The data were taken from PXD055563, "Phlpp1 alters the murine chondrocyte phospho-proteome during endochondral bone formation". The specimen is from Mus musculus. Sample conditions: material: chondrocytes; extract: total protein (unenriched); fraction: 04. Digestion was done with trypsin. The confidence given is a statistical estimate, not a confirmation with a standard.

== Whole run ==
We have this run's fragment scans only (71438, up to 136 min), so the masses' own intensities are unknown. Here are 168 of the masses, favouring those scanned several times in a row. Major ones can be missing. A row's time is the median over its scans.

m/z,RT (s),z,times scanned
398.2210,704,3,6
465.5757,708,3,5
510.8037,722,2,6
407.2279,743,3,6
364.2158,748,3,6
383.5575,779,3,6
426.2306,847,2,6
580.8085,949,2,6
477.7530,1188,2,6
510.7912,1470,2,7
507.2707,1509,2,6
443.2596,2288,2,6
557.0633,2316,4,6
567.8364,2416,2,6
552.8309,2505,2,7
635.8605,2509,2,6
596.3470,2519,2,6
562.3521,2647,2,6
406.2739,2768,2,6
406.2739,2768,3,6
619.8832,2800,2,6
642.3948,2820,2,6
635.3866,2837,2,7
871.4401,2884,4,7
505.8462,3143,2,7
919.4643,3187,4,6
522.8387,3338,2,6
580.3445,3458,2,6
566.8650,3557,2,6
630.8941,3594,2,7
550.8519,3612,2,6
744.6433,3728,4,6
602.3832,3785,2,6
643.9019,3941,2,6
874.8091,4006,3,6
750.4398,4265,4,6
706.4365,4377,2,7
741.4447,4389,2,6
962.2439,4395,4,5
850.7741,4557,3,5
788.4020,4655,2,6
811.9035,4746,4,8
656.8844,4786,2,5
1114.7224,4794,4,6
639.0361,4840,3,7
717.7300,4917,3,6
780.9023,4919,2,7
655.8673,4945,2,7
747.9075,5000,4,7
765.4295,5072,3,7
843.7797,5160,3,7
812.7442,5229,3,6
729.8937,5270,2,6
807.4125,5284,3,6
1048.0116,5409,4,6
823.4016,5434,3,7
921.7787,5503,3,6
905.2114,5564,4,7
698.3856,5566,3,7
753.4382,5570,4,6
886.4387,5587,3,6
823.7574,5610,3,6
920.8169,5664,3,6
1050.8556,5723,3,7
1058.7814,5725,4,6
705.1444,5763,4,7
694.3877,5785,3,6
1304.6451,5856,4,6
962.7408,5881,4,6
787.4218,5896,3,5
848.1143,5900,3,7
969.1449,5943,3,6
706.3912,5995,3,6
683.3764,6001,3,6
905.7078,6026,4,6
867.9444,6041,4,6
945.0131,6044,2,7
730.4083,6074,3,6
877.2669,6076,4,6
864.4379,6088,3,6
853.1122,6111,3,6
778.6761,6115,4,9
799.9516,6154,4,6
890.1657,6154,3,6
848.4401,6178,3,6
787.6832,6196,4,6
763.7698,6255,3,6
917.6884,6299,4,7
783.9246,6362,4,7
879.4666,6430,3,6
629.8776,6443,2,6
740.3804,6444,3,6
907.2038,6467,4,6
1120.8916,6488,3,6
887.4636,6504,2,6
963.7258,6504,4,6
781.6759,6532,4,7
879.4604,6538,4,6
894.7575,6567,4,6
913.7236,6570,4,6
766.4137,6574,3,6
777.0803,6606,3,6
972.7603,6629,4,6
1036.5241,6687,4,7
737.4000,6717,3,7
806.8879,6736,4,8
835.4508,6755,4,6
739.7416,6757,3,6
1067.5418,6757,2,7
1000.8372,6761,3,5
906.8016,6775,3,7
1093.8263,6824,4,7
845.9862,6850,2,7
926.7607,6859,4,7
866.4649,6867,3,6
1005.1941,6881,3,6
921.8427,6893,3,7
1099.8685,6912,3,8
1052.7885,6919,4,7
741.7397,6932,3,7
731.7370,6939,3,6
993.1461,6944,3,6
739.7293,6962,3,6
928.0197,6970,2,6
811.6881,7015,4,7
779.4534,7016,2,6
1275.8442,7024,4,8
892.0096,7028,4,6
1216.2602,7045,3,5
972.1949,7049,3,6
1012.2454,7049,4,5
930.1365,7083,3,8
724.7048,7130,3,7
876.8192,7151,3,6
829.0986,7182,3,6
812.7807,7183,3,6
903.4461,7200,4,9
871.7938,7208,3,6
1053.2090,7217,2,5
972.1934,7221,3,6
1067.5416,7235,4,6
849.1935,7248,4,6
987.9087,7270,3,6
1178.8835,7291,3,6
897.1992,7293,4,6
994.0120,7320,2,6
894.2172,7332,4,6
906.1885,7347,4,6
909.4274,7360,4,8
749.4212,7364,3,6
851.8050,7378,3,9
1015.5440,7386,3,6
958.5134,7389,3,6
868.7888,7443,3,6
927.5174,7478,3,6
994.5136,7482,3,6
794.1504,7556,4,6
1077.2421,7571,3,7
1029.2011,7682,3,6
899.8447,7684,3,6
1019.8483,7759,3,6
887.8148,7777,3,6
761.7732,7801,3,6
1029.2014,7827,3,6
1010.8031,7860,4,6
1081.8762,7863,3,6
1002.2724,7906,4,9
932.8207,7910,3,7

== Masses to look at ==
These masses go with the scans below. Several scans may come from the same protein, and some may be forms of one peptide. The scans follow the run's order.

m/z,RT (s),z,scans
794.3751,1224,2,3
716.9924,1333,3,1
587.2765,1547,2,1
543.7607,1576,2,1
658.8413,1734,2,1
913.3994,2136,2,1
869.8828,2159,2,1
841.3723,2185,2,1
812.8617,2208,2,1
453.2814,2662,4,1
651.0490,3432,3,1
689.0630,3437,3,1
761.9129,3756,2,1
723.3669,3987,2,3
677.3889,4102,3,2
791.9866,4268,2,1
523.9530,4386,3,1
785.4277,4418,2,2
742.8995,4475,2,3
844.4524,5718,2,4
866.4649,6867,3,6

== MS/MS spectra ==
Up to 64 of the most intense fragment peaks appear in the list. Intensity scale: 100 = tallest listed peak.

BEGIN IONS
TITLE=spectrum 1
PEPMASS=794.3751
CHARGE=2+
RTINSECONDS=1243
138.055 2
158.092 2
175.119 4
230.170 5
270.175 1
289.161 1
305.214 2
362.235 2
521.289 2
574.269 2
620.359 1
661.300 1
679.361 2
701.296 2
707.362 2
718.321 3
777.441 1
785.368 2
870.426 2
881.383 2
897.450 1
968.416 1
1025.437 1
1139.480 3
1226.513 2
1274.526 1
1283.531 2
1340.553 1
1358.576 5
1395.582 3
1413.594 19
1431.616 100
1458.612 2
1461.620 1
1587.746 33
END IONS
What each peak is: 175.12 (y1 +R), 289.16 (y3 +GG), 574.27 (y8), 661.30 (y9 +S), 718.32 (y10 +G), 881.38 (y11 +Y), 968.42 (y12 +S), 1025.44 (y13 +G), 1139.48 (y15 +GG), 1226.51 (y16 +S), 362.24 (b1 +(tmtpro)-G), 707.36 (b6), 870.43 (b7 +Y), 158.09 (y1-NH3), 701.30 (y10-NH3), 785.37 (p-H2O++), 1587.75 (p), 305.21 (tag ion)
Best hit: (tmtpro)-GSGGGSYGSGGGGGGGR (confidence 99%)

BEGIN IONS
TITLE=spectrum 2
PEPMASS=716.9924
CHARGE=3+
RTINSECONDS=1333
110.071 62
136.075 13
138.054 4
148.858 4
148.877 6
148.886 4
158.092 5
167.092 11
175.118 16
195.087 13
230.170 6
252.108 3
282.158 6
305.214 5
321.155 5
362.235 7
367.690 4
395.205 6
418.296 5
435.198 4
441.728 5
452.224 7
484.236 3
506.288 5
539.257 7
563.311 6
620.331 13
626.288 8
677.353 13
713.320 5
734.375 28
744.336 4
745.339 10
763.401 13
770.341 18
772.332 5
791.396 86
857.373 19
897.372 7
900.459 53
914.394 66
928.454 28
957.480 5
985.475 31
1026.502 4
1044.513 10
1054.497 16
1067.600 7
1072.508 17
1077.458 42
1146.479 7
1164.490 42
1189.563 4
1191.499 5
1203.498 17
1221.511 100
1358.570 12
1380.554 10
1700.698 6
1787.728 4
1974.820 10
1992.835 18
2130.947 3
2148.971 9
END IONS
What each peak is: 175.12 (y1 +R), 395.21 (y3 +GY), 452.22 (y4 +G), 539.26 (y5 +S), 626.29 (y6 +S), 713.32 (y7 +S), 770.34 (y8 +G), 857.37 (y9 +S), 914.39 (y10 +G), 1077.46 (y11 +Y), 1164.49 (y12 +S), 1221.51 (y13 +G), 1358.57 (y14 +H), 1700.70 (y20), 1787.73 (y21 +S), 362.24 (b1 +(tmtpro)-G), 506.29 (b3 +SG), 563.31 (b4 +G), 620.33 (b5 +G), 677.35 (b6 +G), 734.38 (b7 +G), 791.40 (b8 +G), 928.45 (b9 +H), 985.48 (b10 +G), 1072.51 (b11 +S), 158.09 (y1-NH3), 321.16 (y2-NH3), 435.20 (y4-NH3), 897.37 (y10-NH3), 1146.48 (y12-H2O), 1203.50 (y13-H2O), 484.24 (b10-H2O++), 1054.50 (b11-H2O), 763.40 (a8), 900.46 (a9), 957.48 (a10), 1044.51 (a11), 2148.97 (p), 167.09 (internal GH-CO), 195.09 (internal GH), 252.11 (internal GGH), 110.07 (imm(H)), 136.08 (imm(Y)), 305.21 (tag ion)
Best hit: (tmtpro)-GSGGGGGGHGSYGSGSSSGGYR (confidence 99%)

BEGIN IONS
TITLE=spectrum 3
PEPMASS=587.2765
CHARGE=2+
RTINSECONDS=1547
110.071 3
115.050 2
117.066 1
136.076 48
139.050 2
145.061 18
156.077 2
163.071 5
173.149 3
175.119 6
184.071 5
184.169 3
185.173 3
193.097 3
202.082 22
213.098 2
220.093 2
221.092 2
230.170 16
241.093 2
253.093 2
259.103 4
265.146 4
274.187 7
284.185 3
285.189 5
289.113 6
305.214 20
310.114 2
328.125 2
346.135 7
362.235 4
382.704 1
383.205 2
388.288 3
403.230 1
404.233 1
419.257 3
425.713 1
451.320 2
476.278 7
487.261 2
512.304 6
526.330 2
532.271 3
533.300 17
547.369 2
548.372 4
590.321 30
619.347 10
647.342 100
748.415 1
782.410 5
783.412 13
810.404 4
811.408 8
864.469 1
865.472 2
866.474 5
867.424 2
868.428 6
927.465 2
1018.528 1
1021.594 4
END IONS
What each peak is: 163.07 (y2 +GS), 220.09 (y3 +G), 362.24 (b1 +(tmtpro)-G), 419.26 (b2 +G), 476.28 (b3 +G), 533.30 (b4 +G), 590.32 (b5 +G), 647.34 (b6 +G), 810.40 (b7 +Y), 867.42 (b8 +G), 145.06 (y2-H2O), 202.08 (y3-H2O), 289.11 (y4-H2O), 346.14 (y5-H2O), 619.35 (a6), 782.41 (a7), 115.05 (internal GG), 193.10 (internal GY-CO), 221.09 (internal GY), 259.10 (internal GSGG), 136.08 (imm(Y)), 305.21 (tag ion)
Best hit: (tmtpro)-GGGGGGYGSGGS (confidence 99%)

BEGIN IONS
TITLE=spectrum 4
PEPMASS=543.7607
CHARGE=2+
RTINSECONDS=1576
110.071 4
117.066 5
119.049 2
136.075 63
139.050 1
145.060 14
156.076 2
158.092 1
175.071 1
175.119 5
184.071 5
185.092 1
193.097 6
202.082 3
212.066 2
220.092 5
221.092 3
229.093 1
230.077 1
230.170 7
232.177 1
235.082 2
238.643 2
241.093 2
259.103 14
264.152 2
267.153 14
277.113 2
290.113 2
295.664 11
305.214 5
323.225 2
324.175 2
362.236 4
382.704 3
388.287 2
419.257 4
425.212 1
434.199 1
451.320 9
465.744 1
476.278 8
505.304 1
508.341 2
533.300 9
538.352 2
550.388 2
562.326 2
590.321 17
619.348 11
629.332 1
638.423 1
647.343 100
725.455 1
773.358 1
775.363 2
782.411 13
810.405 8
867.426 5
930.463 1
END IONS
Compared with scan 3, the neutral mass is about 87.03 Da lighter. The peaks in common include that scan's b1, b2, b3, b4, b5, b6, b7 and b8.
What each peak is: 220.09 (y3 +SGG), 277.11 (y4 +G), 362.24 (b1 +(tmtpro)-G), 419.26 (b2 +G), 476.28 (b3 +G), 533.30 (b4 +G), 590.32 (b5 +G), 647.34 (b6 +G), 810.41 (b7 +Y), 867.43 (b8 +G), 202.08 (y3-H2O), 259.10 (y4-H2O), 629.33 (b6-H2O), 505.30 (a4), 562.33 (a5), 619.35 (a6), 782.41 (a7), 117.07 (internal GS-CO), 145.06 (internal GS), 193.10 (internal GY-CO), 221.09 (internal GY), 229.09 (internal GGGG), 136.08 (imm(Y)), 305.21 (tag ion)
Best hit: (tmtpro)-GGGGGGYGSGG (confidence 99%)

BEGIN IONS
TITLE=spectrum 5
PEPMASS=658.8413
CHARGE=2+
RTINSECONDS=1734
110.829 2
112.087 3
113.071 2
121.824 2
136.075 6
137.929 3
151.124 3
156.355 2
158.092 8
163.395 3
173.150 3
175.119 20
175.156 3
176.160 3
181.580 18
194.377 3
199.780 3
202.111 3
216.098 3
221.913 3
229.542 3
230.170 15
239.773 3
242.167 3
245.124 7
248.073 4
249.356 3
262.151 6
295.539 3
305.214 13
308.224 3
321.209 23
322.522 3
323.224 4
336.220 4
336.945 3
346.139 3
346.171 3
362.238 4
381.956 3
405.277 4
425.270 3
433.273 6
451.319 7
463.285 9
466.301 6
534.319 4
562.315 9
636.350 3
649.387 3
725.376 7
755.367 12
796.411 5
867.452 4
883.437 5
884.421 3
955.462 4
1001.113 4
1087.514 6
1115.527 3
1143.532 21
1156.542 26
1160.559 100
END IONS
What each peak is: 175.12 (y1 +R), 262.15 (y2 +S), 755.37 (y7), 433.27 (b1 +(tmtpro)-Q), 562.32 (b2 +E), 725.38 (b3 +Y), 796.41 (b4 +A), 867.45 (b5 +A), 158.09 (y1-NH3), 245.12 (y2-NH3), 346.17 (y3-NH3), 405.28 (a1), 534.32 (a2), 112.09 (imm(R-NH3)), 136.08 (imm(Y)), 305.21 (tag ion)
Best hit: (tmtpro)-QEYAASTSR (confidence 99%)

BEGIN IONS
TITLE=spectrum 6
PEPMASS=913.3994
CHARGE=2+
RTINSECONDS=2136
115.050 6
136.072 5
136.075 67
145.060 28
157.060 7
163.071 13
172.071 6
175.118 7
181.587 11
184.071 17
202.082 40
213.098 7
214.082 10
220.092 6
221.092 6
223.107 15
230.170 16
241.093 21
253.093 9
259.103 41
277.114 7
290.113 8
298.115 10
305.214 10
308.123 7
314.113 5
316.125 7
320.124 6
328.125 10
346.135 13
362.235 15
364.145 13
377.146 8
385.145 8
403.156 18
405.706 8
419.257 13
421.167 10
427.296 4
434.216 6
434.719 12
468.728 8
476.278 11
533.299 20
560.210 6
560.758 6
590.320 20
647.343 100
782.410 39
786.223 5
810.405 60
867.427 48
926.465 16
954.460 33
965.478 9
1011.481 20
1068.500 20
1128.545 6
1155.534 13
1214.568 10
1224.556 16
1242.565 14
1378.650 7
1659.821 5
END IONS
Relative to scan 3, this peptide measures about 652.25 Da heavier. Recurring here: that scan's b3, b4, b5, b6, b7, b8, y2 and y3.
What each peak is: 163.07 (y2 +GS), 220.09 (y3 +G), 277.11 (y4 +G), 364.15 (y5 +S), 421.17 (y6 +G), 362.24 (b1 +(tmtpro)-G), 419.26 (b2 +G), 476.28 (b3 +G), 533.30 (b4 +G), 590.32 (b5 +G), 647.34 (b6 +G), 810.41 (b7 +Y), 867.43 (b8 +G), 954.46 (b9 +S), 1011.48 (b10 +G), 1068.50 (b11 +G), 1155.53 (b12 +S), 1242.57 (b13 +S), 145.06 (y2-H2O), 202.08 (y3-H2O), 259.10 (y4-H2O), 346.14 (y5-H2O), 403.16 (y6-H2O), 1224.56 (b13-H2O), 782.41 (a7), 926.47 (a9), 1214.57 (a13), 115.05 (internal GG), 172.07 (internal GGG), 221.09 (internal GY), 290.11 (internal YGS-H2O), 308.12 (internal YGS), 136.08 (imm(Y)), 305.21 (tag ion)
Best hit: (tmtpro)-GGGGGGYGSGGSSYGSGGGS (confidence 99%)

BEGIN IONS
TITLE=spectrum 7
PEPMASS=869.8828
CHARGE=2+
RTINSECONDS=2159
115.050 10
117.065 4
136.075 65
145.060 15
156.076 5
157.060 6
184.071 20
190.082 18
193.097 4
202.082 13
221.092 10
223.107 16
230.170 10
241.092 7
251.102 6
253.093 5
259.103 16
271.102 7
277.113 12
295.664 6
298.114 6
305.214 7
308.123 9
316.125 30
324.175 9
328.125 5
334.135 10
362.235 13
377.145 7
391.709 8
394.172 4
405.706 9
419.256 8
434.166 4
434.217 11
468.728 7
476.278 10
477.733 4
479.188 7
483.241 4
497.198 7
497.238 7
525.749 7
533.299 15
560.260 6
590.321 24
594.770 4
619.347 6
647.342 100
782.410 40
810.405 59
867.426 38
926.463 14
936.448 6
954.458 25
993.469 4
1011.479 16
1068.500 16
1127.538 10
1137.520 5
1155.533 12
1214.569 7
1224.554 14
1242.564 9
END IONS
Against scan 6, this peptide measures about 87.03 Da lighter. The peaks in common include that scan's b6, b7, b8, b9, b10, b11, b12 and b13. Moved by the same mass: that scan's y4 to 190.08 (y3 here), y5 to 277.11 (y4 here), y6 to 334.14 (y5 here).
What each peak is: 190.08 (y3 +GGG), 277.11 (y4 +S), 334.14 (y5 +G), 497.20 (y6 +Y), 362.24 (b1 +(tmtpro)-G), 419.26 (b2 +G), 476.28 (b3 +G), 533.30 (b4 +G), 590.32 (b5 +G), 647.34 (b6 +G), 810.41 (b7 +Y), 867.43 (b8 +G), 954.46 (b9 +S), 1011.48 (b10 +G), 1068.50 (b11 +G), 1155.53 (b12 +S), 1242.56 (b13 +S), 115.05 (y2-H2O), 259.10 (y4-H2O), 316.13 (y5-H2O), 479.19 (y6-H2O), 936.45 (b9-H2O), 993.47 (b10-H2O), 1137.52 (b12-H2O), 1224.55 (b13-H2O), 619.35 (a6), 782.41 (a7), 926.46 (a9), 1127.54 (a12), 1214.57 (a13), 117.07 (internal GS-CO), 145.06 (internal GS), 184.07 (internal GSG-H2O), 193.10 (internal GY-CO), 202.08 (internal GSG), 221.09 (internal GY), 223.11 (internal SY-CO), 251.10 (internal SY), 308.12 (internal YGS), 136.08 (imm(Y)), 305.21 (tag ion)
Best hit: (tmtpro)-GGGGGGYGSGGSSYGSGGG (confidence 99%)

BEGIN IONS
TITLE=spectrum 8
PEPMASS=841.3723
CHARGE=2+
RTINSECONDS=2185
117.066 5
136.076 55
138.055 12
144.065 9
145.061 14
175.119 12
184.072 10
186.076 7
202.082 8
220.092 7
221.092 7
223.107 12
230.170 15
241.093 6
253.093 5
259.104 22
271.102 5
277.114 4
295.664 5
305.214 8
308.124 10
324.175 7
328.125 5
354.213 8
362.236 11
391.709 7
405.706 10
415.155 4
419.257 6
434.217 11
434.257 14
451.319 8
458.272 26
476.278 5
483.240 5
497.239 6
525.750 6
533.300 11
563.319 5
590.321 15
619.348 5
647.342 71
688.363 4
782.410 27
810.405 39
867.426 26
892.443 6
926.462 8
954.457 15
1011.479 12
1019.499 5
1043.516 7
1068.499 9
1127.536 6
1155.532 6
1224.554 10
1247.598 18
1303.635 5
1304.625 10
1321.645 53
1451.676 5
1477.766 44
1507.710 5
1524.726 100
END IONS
Relative to scan 7, the neutral mass is about 57.02 Da lighter. The peaks in common include that scan's b5, b6, b7, b8, b9, b10, b11 and b12. Shifted by that mass: that scan's y4 to 220.09 (y3 here), y5 to 277.11 (y4 here).
What each peak is: 220.09 (y3 +SGG), 277.11 (y4 +G), 362.24 (b1 +(tmtpro)-G), 419.26 (b2 +G), 476.28 (b3 +G), 533.30 (b4 +G), 590.32 (b5 +G), 647.34 (b6 +G), 810.41 (b7 +Y), 867.43 (b8 +G), 954.46 (b9 +S), 1011.48 (b10 +G), 1068.50 (b11 +G), 1155.53 (b12 +S), 202.08 (y3-H2O), 259.10 (y4-H2O), 458.27 (b3-H2O), 1224.55 (b13-H2O), 619.35 (a6), 782.41 (a7), 926.46 (a9), 1127.54 (a12), 308.12 (internal YGS), 136.08 (imm(Y)), 305.21 (tag ion)
Best hit: (tmtpro)-GGGGGGYGSGGSSYGSGG (confidence 99%)

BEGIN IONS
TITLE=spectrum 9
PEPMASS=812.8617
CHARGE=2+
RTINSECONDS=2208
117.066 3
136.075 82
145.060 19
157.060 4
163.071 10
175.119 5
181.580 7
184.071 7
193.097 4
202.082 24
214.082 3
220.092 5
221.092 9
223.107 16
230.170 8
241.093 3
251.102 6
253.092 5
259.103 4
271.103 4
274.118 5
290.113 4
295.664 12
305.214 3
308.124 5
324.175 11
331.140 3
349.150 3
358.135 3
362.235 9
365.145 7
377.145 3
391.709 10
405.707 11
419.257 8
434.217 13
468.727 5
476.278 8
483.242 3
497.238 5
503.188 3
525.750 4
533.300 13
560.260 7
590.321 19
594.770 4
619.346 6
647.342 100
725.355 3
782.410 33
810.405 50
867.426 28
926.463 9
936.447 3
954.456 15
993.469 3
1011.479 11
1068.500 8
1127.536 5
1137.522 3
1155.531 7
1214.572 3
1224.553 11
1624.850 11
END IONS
Against scan 8, the neutral mass is about 57.02 Da lighter. Recurring here: that scan's b5, b6, b7, b8, b9, b10, b11 and b12. Moved by the same mass: scan 8's y3 to 163.07 (y2 here), y4 to 220.09 (y3 here).
What each peak is: 163.07 (y2 +SG), 220.09 (y3 +G), 362.24 (b1 +(tmtpro)-G), 419.26 (b2 +G), 476.28 (b3 +G), 533.30 (b4 +G), 590.32 (b5 +G), 647.34 (b6 +G), 810.41 (b7 +Y), 867.43 (b8 +G), 954.46 (b9 +S), 1011.48 (b10 +G), 1068.50 (b11 +G), 1155.53 (b12 +S), 145.06 (y2-H2O), 202.08 (y3-H2O), 365.15 (y4-H2O), 936.45 (b9-H2O), 993.47 (b10-H2O), 1137.52 (b12-H2O), 1224.55 (b13-H2O), 619.35 (a6), 782.41 (a7), 926.46 (a9), 1127.54 (a12), 193.10 (internal GY-CO), 221.09 (internal GY), 223.11 (internal SY-CO), 251.10 (internal SY), 259.10 (internal GSGG), 290.11 (internal YGS-H2O), 308.12 (internal YGS), 136.08 (imm(Y)), 305.21 (tag ion)
Best hit: (tmtpro)-GGGGGGYGSGGSSYGSG (confidence 99%)

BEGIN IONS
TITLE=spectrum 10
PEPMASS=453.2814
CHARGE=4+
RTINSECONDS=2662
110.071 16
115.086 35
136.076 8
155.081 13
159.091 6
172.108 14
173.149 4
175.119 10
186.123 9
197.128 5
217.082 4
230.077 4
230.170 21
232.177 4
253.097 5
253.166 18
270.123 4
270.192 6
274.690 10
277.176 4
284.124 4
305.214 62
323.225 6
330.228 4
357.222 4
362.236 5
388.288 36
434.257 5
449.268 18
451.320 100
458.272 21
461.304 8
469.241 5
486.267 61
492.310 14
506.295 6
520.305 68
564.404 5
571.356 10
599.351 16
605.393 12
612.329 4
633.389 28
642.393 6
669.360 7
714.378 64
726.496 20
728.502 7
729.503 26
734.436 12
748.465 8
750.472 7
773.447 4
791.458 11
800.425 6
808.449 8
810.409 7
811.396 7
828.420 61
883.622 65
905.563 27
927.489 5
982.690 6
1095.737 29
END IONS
What each peak is: 451.32 (y1 +K(tmtpro)), 883.62 (y2 +K(tmtpro)), 982.69 (y3 +V), 270.19 (b2 +LR), 357.22 (b3 +S), 486.27 (b4 +E), 599.35 (b5 +I), 714.38 (b6 +D), 828.42 (b7 +N), 927.49 (b8 +V), 253.17 (b2-NH3), 469.24 (b4-NH3), 810.41 (b7-H2O), 811.40 (b7-NH3), 458.27 (a4), 571.36 (a5), 800.43 (a7), 305.21 (tag ion)
Best hit: LRSEIDNVK(tmtpro)K(tmtpro) (confidence 99%)

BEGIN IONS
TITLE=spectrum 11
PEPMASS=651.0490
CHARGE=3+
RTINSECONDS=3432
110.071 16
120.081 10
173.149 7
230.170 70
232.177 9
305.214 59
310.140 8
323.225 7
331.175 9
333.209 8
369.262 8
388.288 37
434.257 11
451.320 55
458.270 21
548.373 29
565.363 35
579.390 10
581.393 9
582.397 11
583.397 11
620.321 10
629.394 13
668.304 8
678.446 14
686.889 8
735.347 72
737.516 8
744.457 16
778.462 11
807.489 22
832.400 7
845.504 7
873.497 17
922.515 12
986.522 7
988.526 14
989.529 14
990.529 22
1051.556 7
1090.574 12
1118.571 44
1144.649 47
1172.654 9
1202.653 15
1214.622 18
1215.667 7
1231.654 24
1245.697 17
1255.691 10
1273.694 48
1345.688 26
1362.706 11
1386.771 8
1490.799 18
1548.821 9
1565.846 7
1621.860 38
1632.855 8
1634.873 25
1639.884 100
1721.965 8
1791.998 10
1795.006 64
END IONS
What each peak is: 451.32 (y1 +K(tmtpro)), 565.36 (y2 +N), 678.45 (y3 +I), 807.49 (y4 +E), 922.52 (y5 +D), 1051.56 (y6 +E), 1214.62 (y7 +Y), 737.52 (b1 +(tmtpro)-K(tmtpro)), 369.26 (b1++), 1144.65 (b4 +YED), 1273.69 (b5 +E), 1386.77 (b6 +I), 1255.69 (b5-H2O), 1245.70 (a5), 305.21 (tag ion)
Best hit: (tmtpro)-K(tmtpro)YEDEINK(tmtpro) (confidence 99%)

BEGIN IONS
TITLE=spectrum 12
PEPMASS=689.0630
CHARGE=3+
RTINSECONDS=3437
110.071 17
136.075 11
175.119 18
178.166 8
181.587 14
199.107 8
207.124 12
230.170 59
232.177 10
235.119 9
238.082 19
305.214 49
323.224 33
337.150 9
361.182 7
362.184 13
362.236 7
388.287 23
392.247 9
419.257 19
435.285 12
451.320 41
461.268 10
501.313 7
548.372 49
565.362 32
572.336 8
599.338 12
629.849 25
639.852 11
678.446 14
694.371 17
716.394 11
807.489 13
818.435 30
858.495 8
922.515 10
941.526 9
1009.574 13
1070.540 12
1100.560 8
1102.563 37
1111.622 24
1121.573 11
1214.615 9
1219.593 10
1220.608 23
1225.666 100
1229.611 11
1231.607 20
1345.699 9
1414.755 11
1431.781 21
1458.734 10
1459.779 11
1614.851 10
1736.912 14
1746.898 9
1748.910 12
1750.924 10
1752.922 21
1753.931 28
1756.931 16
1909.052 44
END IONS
Relative to scan 11, the neutral mass is about 114.04 Da heavier. Recurring here: scan 11's y1, y2, y3, y4, y5 and y7.
What each peak is: 451.32 (y1 +K(tmtpro)), 565.36 (y2 +N), 678.45 (y3 +I), 807.49 (y4 +E), 922.52 (y5 +D), 1214.62 (y7 +YE), 419.26 (b1 +(tmtpro)-N), 572.34 (b4++ +K(tmtpro)YE), 629.85 (b5++ +D), 694.37 (b6++ +E), 1614.85 (b8 +IN), 136.08 (imm(Y)), 305.21 (tag ion)
Best hit: (tmtpro)-NK(tmtpro)YEDEINK(tmtpro) (confidence 99%)

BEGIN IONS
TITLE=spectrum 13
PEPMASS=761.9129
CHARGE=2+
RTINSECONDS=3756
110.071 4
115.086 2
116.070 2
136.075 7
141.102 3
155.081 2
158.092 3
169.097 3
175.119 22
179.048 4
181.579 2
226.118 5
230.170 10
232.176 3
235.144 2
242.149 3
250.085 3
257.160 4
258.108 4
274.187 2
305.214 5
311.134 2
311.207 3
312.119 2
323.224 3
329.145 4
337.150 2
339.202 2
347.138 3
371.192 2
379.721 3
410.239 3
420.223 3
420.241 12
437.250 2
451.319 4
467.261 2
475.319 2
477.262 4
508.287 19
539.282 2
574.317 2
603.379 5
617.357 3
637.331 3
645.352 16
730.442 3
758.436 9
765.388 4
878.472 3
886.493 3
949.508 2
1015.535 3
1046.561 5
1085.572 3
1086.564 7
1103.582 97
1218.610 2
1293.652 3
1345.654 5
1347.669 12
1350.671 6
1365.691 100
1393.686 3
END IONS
What each peak is: 175.12 (y1 +R), 274.19 (y2 +V), 437.25 (y3 +Y), 508.29 (y4 +A), 637.33 (y5 +E), 765.39 (y6 +Q), 878.47 (y7 +L), 949.51 (y8 +A), 1046.56 (y9 +P), 1103.58 (y10 +G), 420.24 (b1 +(tmtpro)-N(deam)), 477.26 (b2 +G), 574.32 (b3 +P), 645.35 (b4 +A), 758.44 (b5 +L), 886.49 (b6 +Q), 1015.54 (b7 +E), 1086.56 (b8 +A), 158.09 (y1-NH3), 257.16 (y2-NH3), 420.22 (y3-NH3), 1085.57 (y10-H2O), 617.36 (a4), 730.44 (a5), 141.10 (internal PA-CO), 155.08 (internal GP), 169.10 (internal PA), 226.12 (internal GPA), 242.15 (internal LQ), 258.11 (internal QE), 311.13 (internal QEA-H2O), 329.15 (internal QEA), 339.20 (internal GPAL), 371.19 (internal LQE), 410.24 (internal PALQ), 539.28 (internal PALQE), 136.08 (imm(Y)), 305.21 (tag ion)
Best hit: (tmtpro)-N(deam)GPALQEAYVR (confidence 99%)

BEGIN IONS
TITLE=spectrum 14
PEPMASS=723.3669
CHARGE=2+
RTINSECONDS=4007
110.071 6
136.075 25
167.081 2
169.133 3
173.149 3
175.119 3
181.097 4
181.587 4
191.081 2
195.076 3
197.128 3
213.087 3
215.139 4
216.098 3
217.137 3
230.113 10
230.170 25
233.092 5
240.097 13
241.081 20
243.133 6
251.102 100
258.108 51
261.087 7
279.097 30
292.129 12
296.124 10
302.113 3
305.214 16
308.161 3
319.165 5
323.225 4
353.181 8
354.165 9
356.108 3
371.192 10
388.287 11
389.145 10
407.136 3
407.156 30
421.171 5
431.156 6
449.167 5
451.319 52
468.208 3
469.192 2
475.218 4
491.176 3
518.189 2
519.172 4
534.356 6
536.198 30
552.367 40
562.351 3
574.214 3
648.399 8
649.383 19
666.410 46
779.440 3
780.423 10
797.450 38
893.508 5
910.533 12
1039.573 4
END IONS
What each peak is: 451.32 (y1 +K(tmtpro)), 552.37 (y2 +T), 666.41 (y3 +N), 797.45 (y4 +M), 910.53 (y5 +L), 1039.57 (y6 +E), 279.10 (b2 +DY), 407.16 (b3 +Q), 536.20 (b4 +E), 534.36 (y2-H2O), 648.40 (y3-H2O), 649.38 (y3-NH3), 779.44 (y4-H2O), 780.42 (y4-NH3), 893.51 (y5-NH3), 261.09 (b2-H2O), 389.15 (b3-H2O), 518.19 (b4-H2O), 519.17 (b4-NH3), 251.10 (a2), 215.14 (internal EL-CO), 216.10 (internal NT), 230.11 (internal QE-CO), 240.10 (internal QE-H2O), 243.13 (internal EL), 258.11 (internal QE), 292.13 (internal YQ), 353.18 (internal QEL-H2O), 371.19 (internal QEL), 421.17 (internal YQE), 136.08 (imm(Y)), 305.21 (tag ion)
Best hit: DYQELMNTK(tmtpro) (confidence 99%)

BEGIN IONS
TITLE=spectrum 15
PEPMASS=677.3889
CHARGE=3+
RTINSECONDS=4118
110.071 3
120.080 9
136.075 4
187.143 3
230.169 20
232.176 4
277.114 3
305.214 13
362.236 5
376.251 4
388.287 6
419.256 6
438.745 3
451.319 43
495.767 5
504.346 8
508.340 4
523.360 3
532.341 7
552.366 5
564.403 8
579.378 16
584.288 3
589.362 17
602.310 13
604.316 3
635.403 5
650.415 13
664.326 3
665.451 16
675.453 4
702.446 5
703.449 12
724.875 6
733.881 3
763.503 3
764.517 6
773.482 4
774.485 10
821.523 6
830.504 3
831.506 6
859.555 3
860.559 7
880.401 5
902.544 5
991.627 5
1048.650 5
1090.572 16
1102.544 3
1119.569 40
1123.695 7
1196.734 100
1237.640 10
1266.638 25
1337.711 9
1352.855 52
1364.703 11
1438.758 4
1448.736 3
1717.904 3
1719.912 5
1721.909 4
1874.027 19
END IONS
What each peak is: 451.32 (y1 +K(tmtpro)), 564.40 (y2 +I), 665.45 (y3 +T), 764.52 (y4 +V), 438.75 (b5++), 495.77 (b6++ +N), 1119.57 (b7 +E), 1266.64 (b8 +F), 733.88 (b10++ +VT), 1102.54 (b7-NH3), 1448.74 (b10-H2O), 724.88 (b10-H2O++), 120.08 (imm(F)), 305.21 (tag ion)
Best hit: (tmtpro)-RTNAENEFVTIK(tmtpro) (confidence 99%)
Looks chimeric with: (tmtpro)-GGLGLAGAK(tmtpro), 2+, precursor 676.43. Ions: 419.26 (b2), 532.34 (b3), 579.38 (y3), 589.36 (b4), 650.42 (y4), 702.45 (b5), 763.50 (y5), 773.48 (b6), 830.50 (b7)

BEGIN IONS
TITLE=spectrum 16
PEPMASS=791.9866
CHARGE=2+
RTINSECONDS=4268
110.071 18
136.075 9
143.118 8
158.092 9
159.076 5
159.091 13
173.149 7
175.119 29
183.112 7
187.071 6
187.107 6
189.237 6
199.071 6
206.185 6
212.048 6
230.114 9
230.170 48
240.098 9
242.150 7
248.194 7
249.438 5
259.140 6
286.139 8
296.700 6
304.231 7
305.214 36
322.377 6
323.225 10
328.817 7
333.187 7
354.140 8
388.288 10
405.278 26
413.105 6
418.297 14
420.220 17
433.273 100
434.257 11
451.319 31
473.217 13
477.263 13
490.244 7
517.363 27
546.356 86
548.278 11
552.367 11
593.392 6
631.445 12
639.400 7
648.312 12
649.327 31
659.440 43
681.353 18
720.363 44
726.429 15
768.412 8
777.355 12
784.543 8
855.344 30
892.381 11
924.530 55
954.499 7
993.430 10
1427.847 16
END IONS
What each peak is: 451.32 (y1 +K(tmtpro)), 552.37 (y2 +T), 639.40 (y3 +S), 726.43 (y4 +S), 924.53 (y6 +PT), 433.27 (b1 +(tmtpro)-Q), 546.36 (b2 +L), 659.44 (b3 +L), 405.28 (a1), 631.45 (a3), 286.14 (internal PTS), 305.21 (tag ion)
Best hit: (tmtpro)-QLLPTSSTK(tmtpro) (confidence 99%)

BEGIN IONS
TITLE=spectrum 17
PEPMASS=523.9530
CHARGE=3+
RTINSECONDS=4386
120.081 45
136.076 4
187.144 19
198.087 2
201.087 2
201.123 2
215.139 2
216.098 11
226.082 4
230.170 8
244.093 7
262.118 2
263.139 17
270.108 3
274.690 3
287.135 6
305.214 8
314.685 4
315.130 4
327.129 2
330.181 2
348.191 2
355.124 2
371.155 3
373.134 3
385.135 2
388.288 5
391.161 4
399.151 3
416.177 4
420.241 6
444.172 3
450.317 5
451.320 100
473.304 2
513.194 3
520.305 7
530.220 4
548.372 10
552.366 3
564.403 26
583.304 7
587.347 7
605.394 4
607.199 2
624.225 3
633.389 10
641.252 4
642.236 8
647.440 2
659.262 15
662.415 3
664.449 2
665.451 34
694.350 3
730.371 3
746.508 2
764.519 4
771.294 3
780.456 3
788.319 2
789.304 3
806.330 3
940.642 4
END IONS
Against scan 15, the neutral mass is about 460.31 Da lighter. Recurring here: scan 15's y1, y2, y3 and y4. Moved by the same mass: scan 15's b7 to 659.26 (b6 here), b8 to 806.33 (b7 here).
What each peak is: 451.32 (y1 +K(tmtpro)), 564.40 (y2 +I), 665.45 (y3 +T), 764.52 (y4 +V), 216.10 (b2 +TN), 287.14 (b3 +A), 416.18 (b4 +E), 530.22 (b5 +N), 659.26 (b6 +E), 806.33 (b7 +F), 647.44 (y3-H2O), 746.51 (y4-H2O), 198.09 (b2-H2O), 270.11 (b3-NH3), 399.15 (b4-NH3), 513.19 (b5-NH3), 641.25 (b6-H2O), 642.24 (b6-NH3), 788.32 (b7-H2O), 789.30 (b7-NH3), 187.14 (internal TI-CO), 201.09 (internal AE), 201.12 (internal VT), 215.14 (internal TI), 226.08 (internal EN-H2O), 244.09 (internal EN), 315.13 (internal NAE), 330.18 (internal FVT-H2O), 348.19 (internal FVT), 355.12 (internal ENE-H2O), 373.13 (internal ENE), 391.16 (internal NEF), 444.17 (internal AENE), 120.08 (imm(F)), 305.21 (tag ion)
Best hit: TNAENEFVTIK(tmtpro) (confidence 99%)

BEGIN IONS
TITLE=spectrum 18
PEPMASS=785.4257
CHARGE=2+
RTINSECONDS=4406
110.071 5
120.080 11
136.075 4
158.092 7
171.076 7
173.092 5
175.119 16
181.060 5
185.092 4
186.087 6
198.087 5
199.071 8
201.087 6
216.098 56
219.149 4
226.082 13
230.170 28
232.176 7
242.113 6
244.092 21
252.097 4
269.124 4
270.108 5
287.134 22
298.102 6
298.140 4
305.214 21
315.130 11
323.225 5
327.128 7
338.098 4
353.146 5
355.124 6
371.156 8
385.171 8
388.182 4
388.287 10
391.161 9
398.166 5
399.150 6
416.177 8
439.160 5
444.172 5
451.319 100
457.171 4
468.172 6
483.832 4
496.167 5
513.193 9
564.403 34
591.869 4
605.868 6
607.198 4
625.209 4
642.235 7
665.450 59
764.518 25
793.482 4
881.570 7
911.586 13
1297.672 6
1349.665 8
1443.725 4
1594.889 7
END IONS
Same neutral mass as scan 17, at another charge and at about the same time. The peaks in common include scan 17's b2, b3, b4, y1, y2, y3 and y4.
What each peak is: 451.32 (y1 +K(tmtpro)), 564.40 (y2 +I), 665.45 (y3 +T), 764.52 (y4 +V), 911.59 (y5 +F), 216.10 (b2 +TN), 287.13 (b3 +A), 416.18 (b4 +E), 198.09 (b2-H2O), 199.07 (b2-NH3), 269.12 (b3-H2O), 270.11 (b3-NH3), 398.17 (b4-H2O), 399.15 (b4-NH3), 513.19 (b5-NH3), 642.24 (b6-NH3), 388.18 (a4), 158.09 (internal NA-CO), 173.09 (internal AE-CO), 186.09 (internal NA), 201.09 (internal AE), 226.08 (internal EN-H2O), 244.09 (internal EN), 315.13 (internal NAE), 391.16 (internal NEF), 444.17 (internal AENE), 120.08 (imm(F)), 305.21 (tag ion)
Best hit: TNAENEFVTIK(tmtpro) (confidence 99%)

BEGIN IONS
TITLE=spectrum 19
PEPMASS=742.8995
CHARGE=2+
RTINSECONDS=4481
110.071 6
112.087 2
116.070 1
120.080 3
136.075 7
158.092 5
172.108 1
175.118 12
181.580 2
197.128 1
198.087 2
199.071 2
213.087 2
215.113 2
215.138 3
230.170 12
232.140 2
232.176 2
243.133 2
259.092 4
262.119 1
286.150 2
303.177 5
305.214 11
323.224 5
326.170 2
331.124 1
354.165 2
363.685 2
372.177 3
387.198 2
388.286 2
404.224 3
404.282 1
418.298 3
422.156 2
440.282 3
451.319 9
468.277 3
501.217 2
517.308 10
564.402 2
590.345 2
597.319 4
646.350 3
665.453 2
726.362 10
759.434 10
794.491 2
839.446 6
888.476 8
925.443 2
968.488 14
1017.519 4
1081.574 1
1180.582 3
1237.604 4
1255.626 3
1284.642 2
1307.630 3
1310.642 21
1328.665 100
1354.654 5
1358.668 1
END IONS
What each peak is: 175.12 (y1 +R), 232.14 (y2 +G), 303.18 (y3 +A), 404.22 (y4 +T), 517.31 (y5 +I), 646.35 (y6 +Q(deam)), 759.43 (y7 +L), 888.48 (y8 +E), 1017.52 (y9 +E), 468.28 (b1 +(tmtpro)-Y), 597.32 (b2 +E), 726.36 (b3 +E), 839.45 (b4 +L), 968.49 (b5 +Q(deam)), 1081.57 (b6 +I), 158.09 (y1-NH3), 215.11 (y2-NH3), 286.15 (y3-NH3), 387.20 (y4-NH3), 440.28 (a1), 354.17 (internal EEL-H2O), 372.18 (internal EEL), 501.22 (internal EELQ(deam)), 112.09 (imm(R-NH3)), 136.08 (imm(Y)), 305.21 (tag ion)
Best hit: (tmtpro)-YEELQ(deam)ITAGR (confidence 99%)

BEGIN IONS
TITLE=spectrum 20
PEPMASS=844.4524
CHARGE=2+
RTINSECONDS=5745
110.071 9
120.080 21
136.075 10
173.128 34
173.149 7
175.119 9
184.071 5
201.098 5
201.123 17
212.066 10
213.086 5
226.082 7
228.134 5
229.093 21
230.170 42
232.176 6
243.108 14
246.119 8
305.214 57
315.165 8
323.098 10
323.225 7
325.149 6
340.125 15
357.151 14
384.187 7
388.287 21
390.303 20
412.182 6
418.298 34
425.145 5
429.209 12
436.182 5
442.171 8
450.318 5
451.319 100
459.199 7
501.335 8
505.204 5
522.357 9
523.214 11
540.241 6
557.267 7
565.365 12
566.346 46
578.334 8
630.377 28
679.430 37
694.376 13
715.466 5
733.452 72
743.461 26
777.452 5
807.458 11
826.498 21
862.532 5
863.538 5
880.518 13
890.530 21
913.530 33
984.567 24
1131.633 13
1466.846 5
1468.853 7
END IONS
What each peak is: 451.32 (y1 +K(tmtpro)), 566.35 (y2 +D), 679.43 (y3 +I), 826.50 (y4 +F), 913.53 (y5 +S), 984.57 (y6 +A), 1131.63 (y7 +F), 201.12 (b2 +SL), 315.17 (b3 +N), 429.21 (b4 +N), 557.27 (b5 +Q), 412.18 (b4-NH3), 540.24 (b5-NH3), 173.13 (a2), 357.15 (internal NNQ), 120.08 (imm(F)), 305.21 (tag ion)
Best hit: SLNNQFASFIDK(tmtpro) (confidence 99%)

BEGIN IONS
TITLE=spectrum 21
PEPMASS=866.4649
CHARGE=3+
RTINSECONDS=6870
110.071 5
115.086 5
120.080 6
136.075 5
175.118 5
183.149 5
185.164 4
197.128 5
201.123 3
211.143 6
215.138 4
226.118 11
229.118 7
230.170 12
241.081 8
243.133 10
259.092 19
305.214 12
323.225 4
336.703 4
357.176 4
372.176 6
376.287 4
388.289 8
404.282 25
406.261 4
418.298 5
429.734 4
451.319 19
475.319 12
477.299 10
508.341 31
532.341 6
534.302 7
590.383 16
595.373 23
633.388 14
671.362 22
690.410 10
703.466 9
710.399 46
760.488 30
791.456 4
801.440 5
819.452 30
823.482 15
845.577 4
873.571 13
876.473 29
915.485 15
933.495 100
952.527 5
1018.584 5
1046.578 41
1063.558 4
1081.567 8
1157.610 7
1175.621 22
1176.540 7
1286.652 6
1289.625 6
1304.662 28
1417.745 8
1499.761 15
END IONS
What each peak is: 451.32 (y1 +K(tmtpro)), 508.34 (y2 +G), 595.37 (y3 +S), 710.40 (y4 +N(deam)), 823.48 (y5 +L), 952.53 (y6 +E), 1081.57 (y7 +E), 404.28 (b1 +(tmtpro)-V), 475.32 (b2 +A), 532.34 (b3 +G), 633.39 (b4 +T), 690.41 (b5 +G), 819.45 (b6 +E), 876.47 (b7 +G), 933.50 (b8 +G), 1046.58 (b9 +L), 1175.62 (b10 +E), 1304.66 (b11 +E), 1417.75 (b12 +L), 1063.56 (y7-H2O), 801.44 (b6-H2O), 915.49 (b8-H2O), 1157.61 (b10-H2O), 1286.65 (b11-H2O), 376.29 (a1), 791.46 (a6), 1018.58 (a9), 201.12 (internal VE-CO), 215.14 (internal LE-CO), 229.12 (internal VE), 241.08 (internal EE-H2O), 243.13 (internal LE), 259.09 (internal EE), 357.18 (internal EGGL), 372.18 (internal LEE), 305.21 (tag ion)
Best hit: (tmtpro)-VAGTGEGGLEELVEELN(deam)SGK(tmtpro) (confidence 99%)

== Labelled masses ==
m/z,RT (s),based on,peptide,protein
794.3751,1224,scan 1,(tmtpro)-GSGGGSYGSGGGGGGGR,"KRT1 of Homo sapiens (or a close relative), a contaminant"
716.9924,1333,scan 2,(tmtpro)-GSGGGGGGHGSYGSGSSSGGYR,"KRT1 of Homo sapiens (or a close relative), a contaminant"
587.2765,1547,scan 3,(tmtpro)-GGGGGGYGSGGS,"KRT1 of Homo sapiens (or a close relative), a contaminant"
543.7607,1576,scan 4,(tmtpro)-GGGGGGYGSGG,"KRT1 of Homo sapiens (or a close relative), a contaminant"
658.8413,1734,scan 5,(tmtpro)-QEYAASTSR,Slain2 (or a close relative)
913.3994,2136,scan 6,(tmtpro)-GGGGGGYGSGGSSYGSGGGS,"KRT1 of Homo sapiens (or a close relative), a contaminant"
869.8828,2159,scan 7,(tmtpro)-GGGGGGYGSGGSSYGSGGG,"KRT1 of Homo sapiens (or a close relative), a contaminant"
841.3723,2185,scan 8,(tmtpro)-GGGGGGYGSGGSSYGSGG,"KRT1 of Homo sapiens (or a close relative), a contaminant"
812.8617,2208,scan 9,(tmtpro)-GGGGGGYGSGGSSYGSG,"KRT1 of Homo sapiens (or a close relative), a contaminant"
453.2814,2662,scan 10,LRSEIDNVK(tmtpro)K(tmtpro),"KRT1 of Homo sapiens (or a close relative), a contaminant"
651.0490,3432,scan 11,(tmtpro)-K(tmtpro)YEDEINK(tmtpro),"KRT1 of Homo sapiens (or a close relative), a contaminant"
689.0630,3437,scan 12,(tmtpro)-NK(tmtpro)YEDEINK(tmtpro),"KRT1 of Homo sapiens (or a close relative), a contaminant"
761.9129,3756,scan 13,(tmtpro)-N(deam)GPALQEAYVR,Dbnl
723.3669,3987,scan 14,DYQELMNTK(tmtpro),"KRT1 of Homo sapiens (or a close relative), a contaminant"
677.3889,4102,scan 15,(tmtpro)-RTNAENEFVTIK(tmtpro),"KRT1 of Homo sapiens (or a close relative), a contaminant"
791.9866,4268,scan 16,(tmtpro)-QLLPTSSTK(tmtpro),Slain2
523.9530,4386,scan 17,TNAENEFVTIK(tmtpro),"KRT1 of Homo sapiens (or a close relative), a contaminant"
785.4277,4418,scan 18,TNAENEFVTIK(tmtpro),"KRT1 of Homo sapiens (or a close relative), a contaminant"
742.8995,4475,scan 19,(tmtpro)-YEELQ(deam)ITAGR,"KRT1 of Homo sapiens (or a close relative), a contaminant"
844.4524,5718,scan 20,SLNNQFASFIDK(tmtpro),"KRT1 of Homo sapiens (or a close relative), a contaminant"
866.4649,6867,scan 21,(tmtpro)-VAGTGEGGLEELVEELN(deam)SGK(tmtpro),Dbnl

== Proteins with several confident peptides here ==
- Scans 1, 2, 3, 4, 6, 7, 8, 9, 10, 11, 12, 14, 15, 17, 18, 19 and 20: 16 peptides of Keratin, type II cytoskeletal 1 (KRT1, P04264, Homo sapiens), a common contaminant. These scans cover residues 186-197, 268-288, 377-386, 408-417, 464-472, 519-549 and 567-588 of its 644 residues. 2 of the peptides could also come from a close relative.
- Scans 5 and 16: 2 peptides of Isoform 2 of SLAIN motif-containing protein 2 (Slain2, Q8CI08-2). These scans cover residues 292-300 and 471-479 of its 607 residues. 1 of the peptides could also come from a close relative.
- Scans 13 and 21: 2 peptides of Drebrin-like protein (Dbnl, Q62418). These scans cover residues 8-18 and 42-61 of its 436 residues.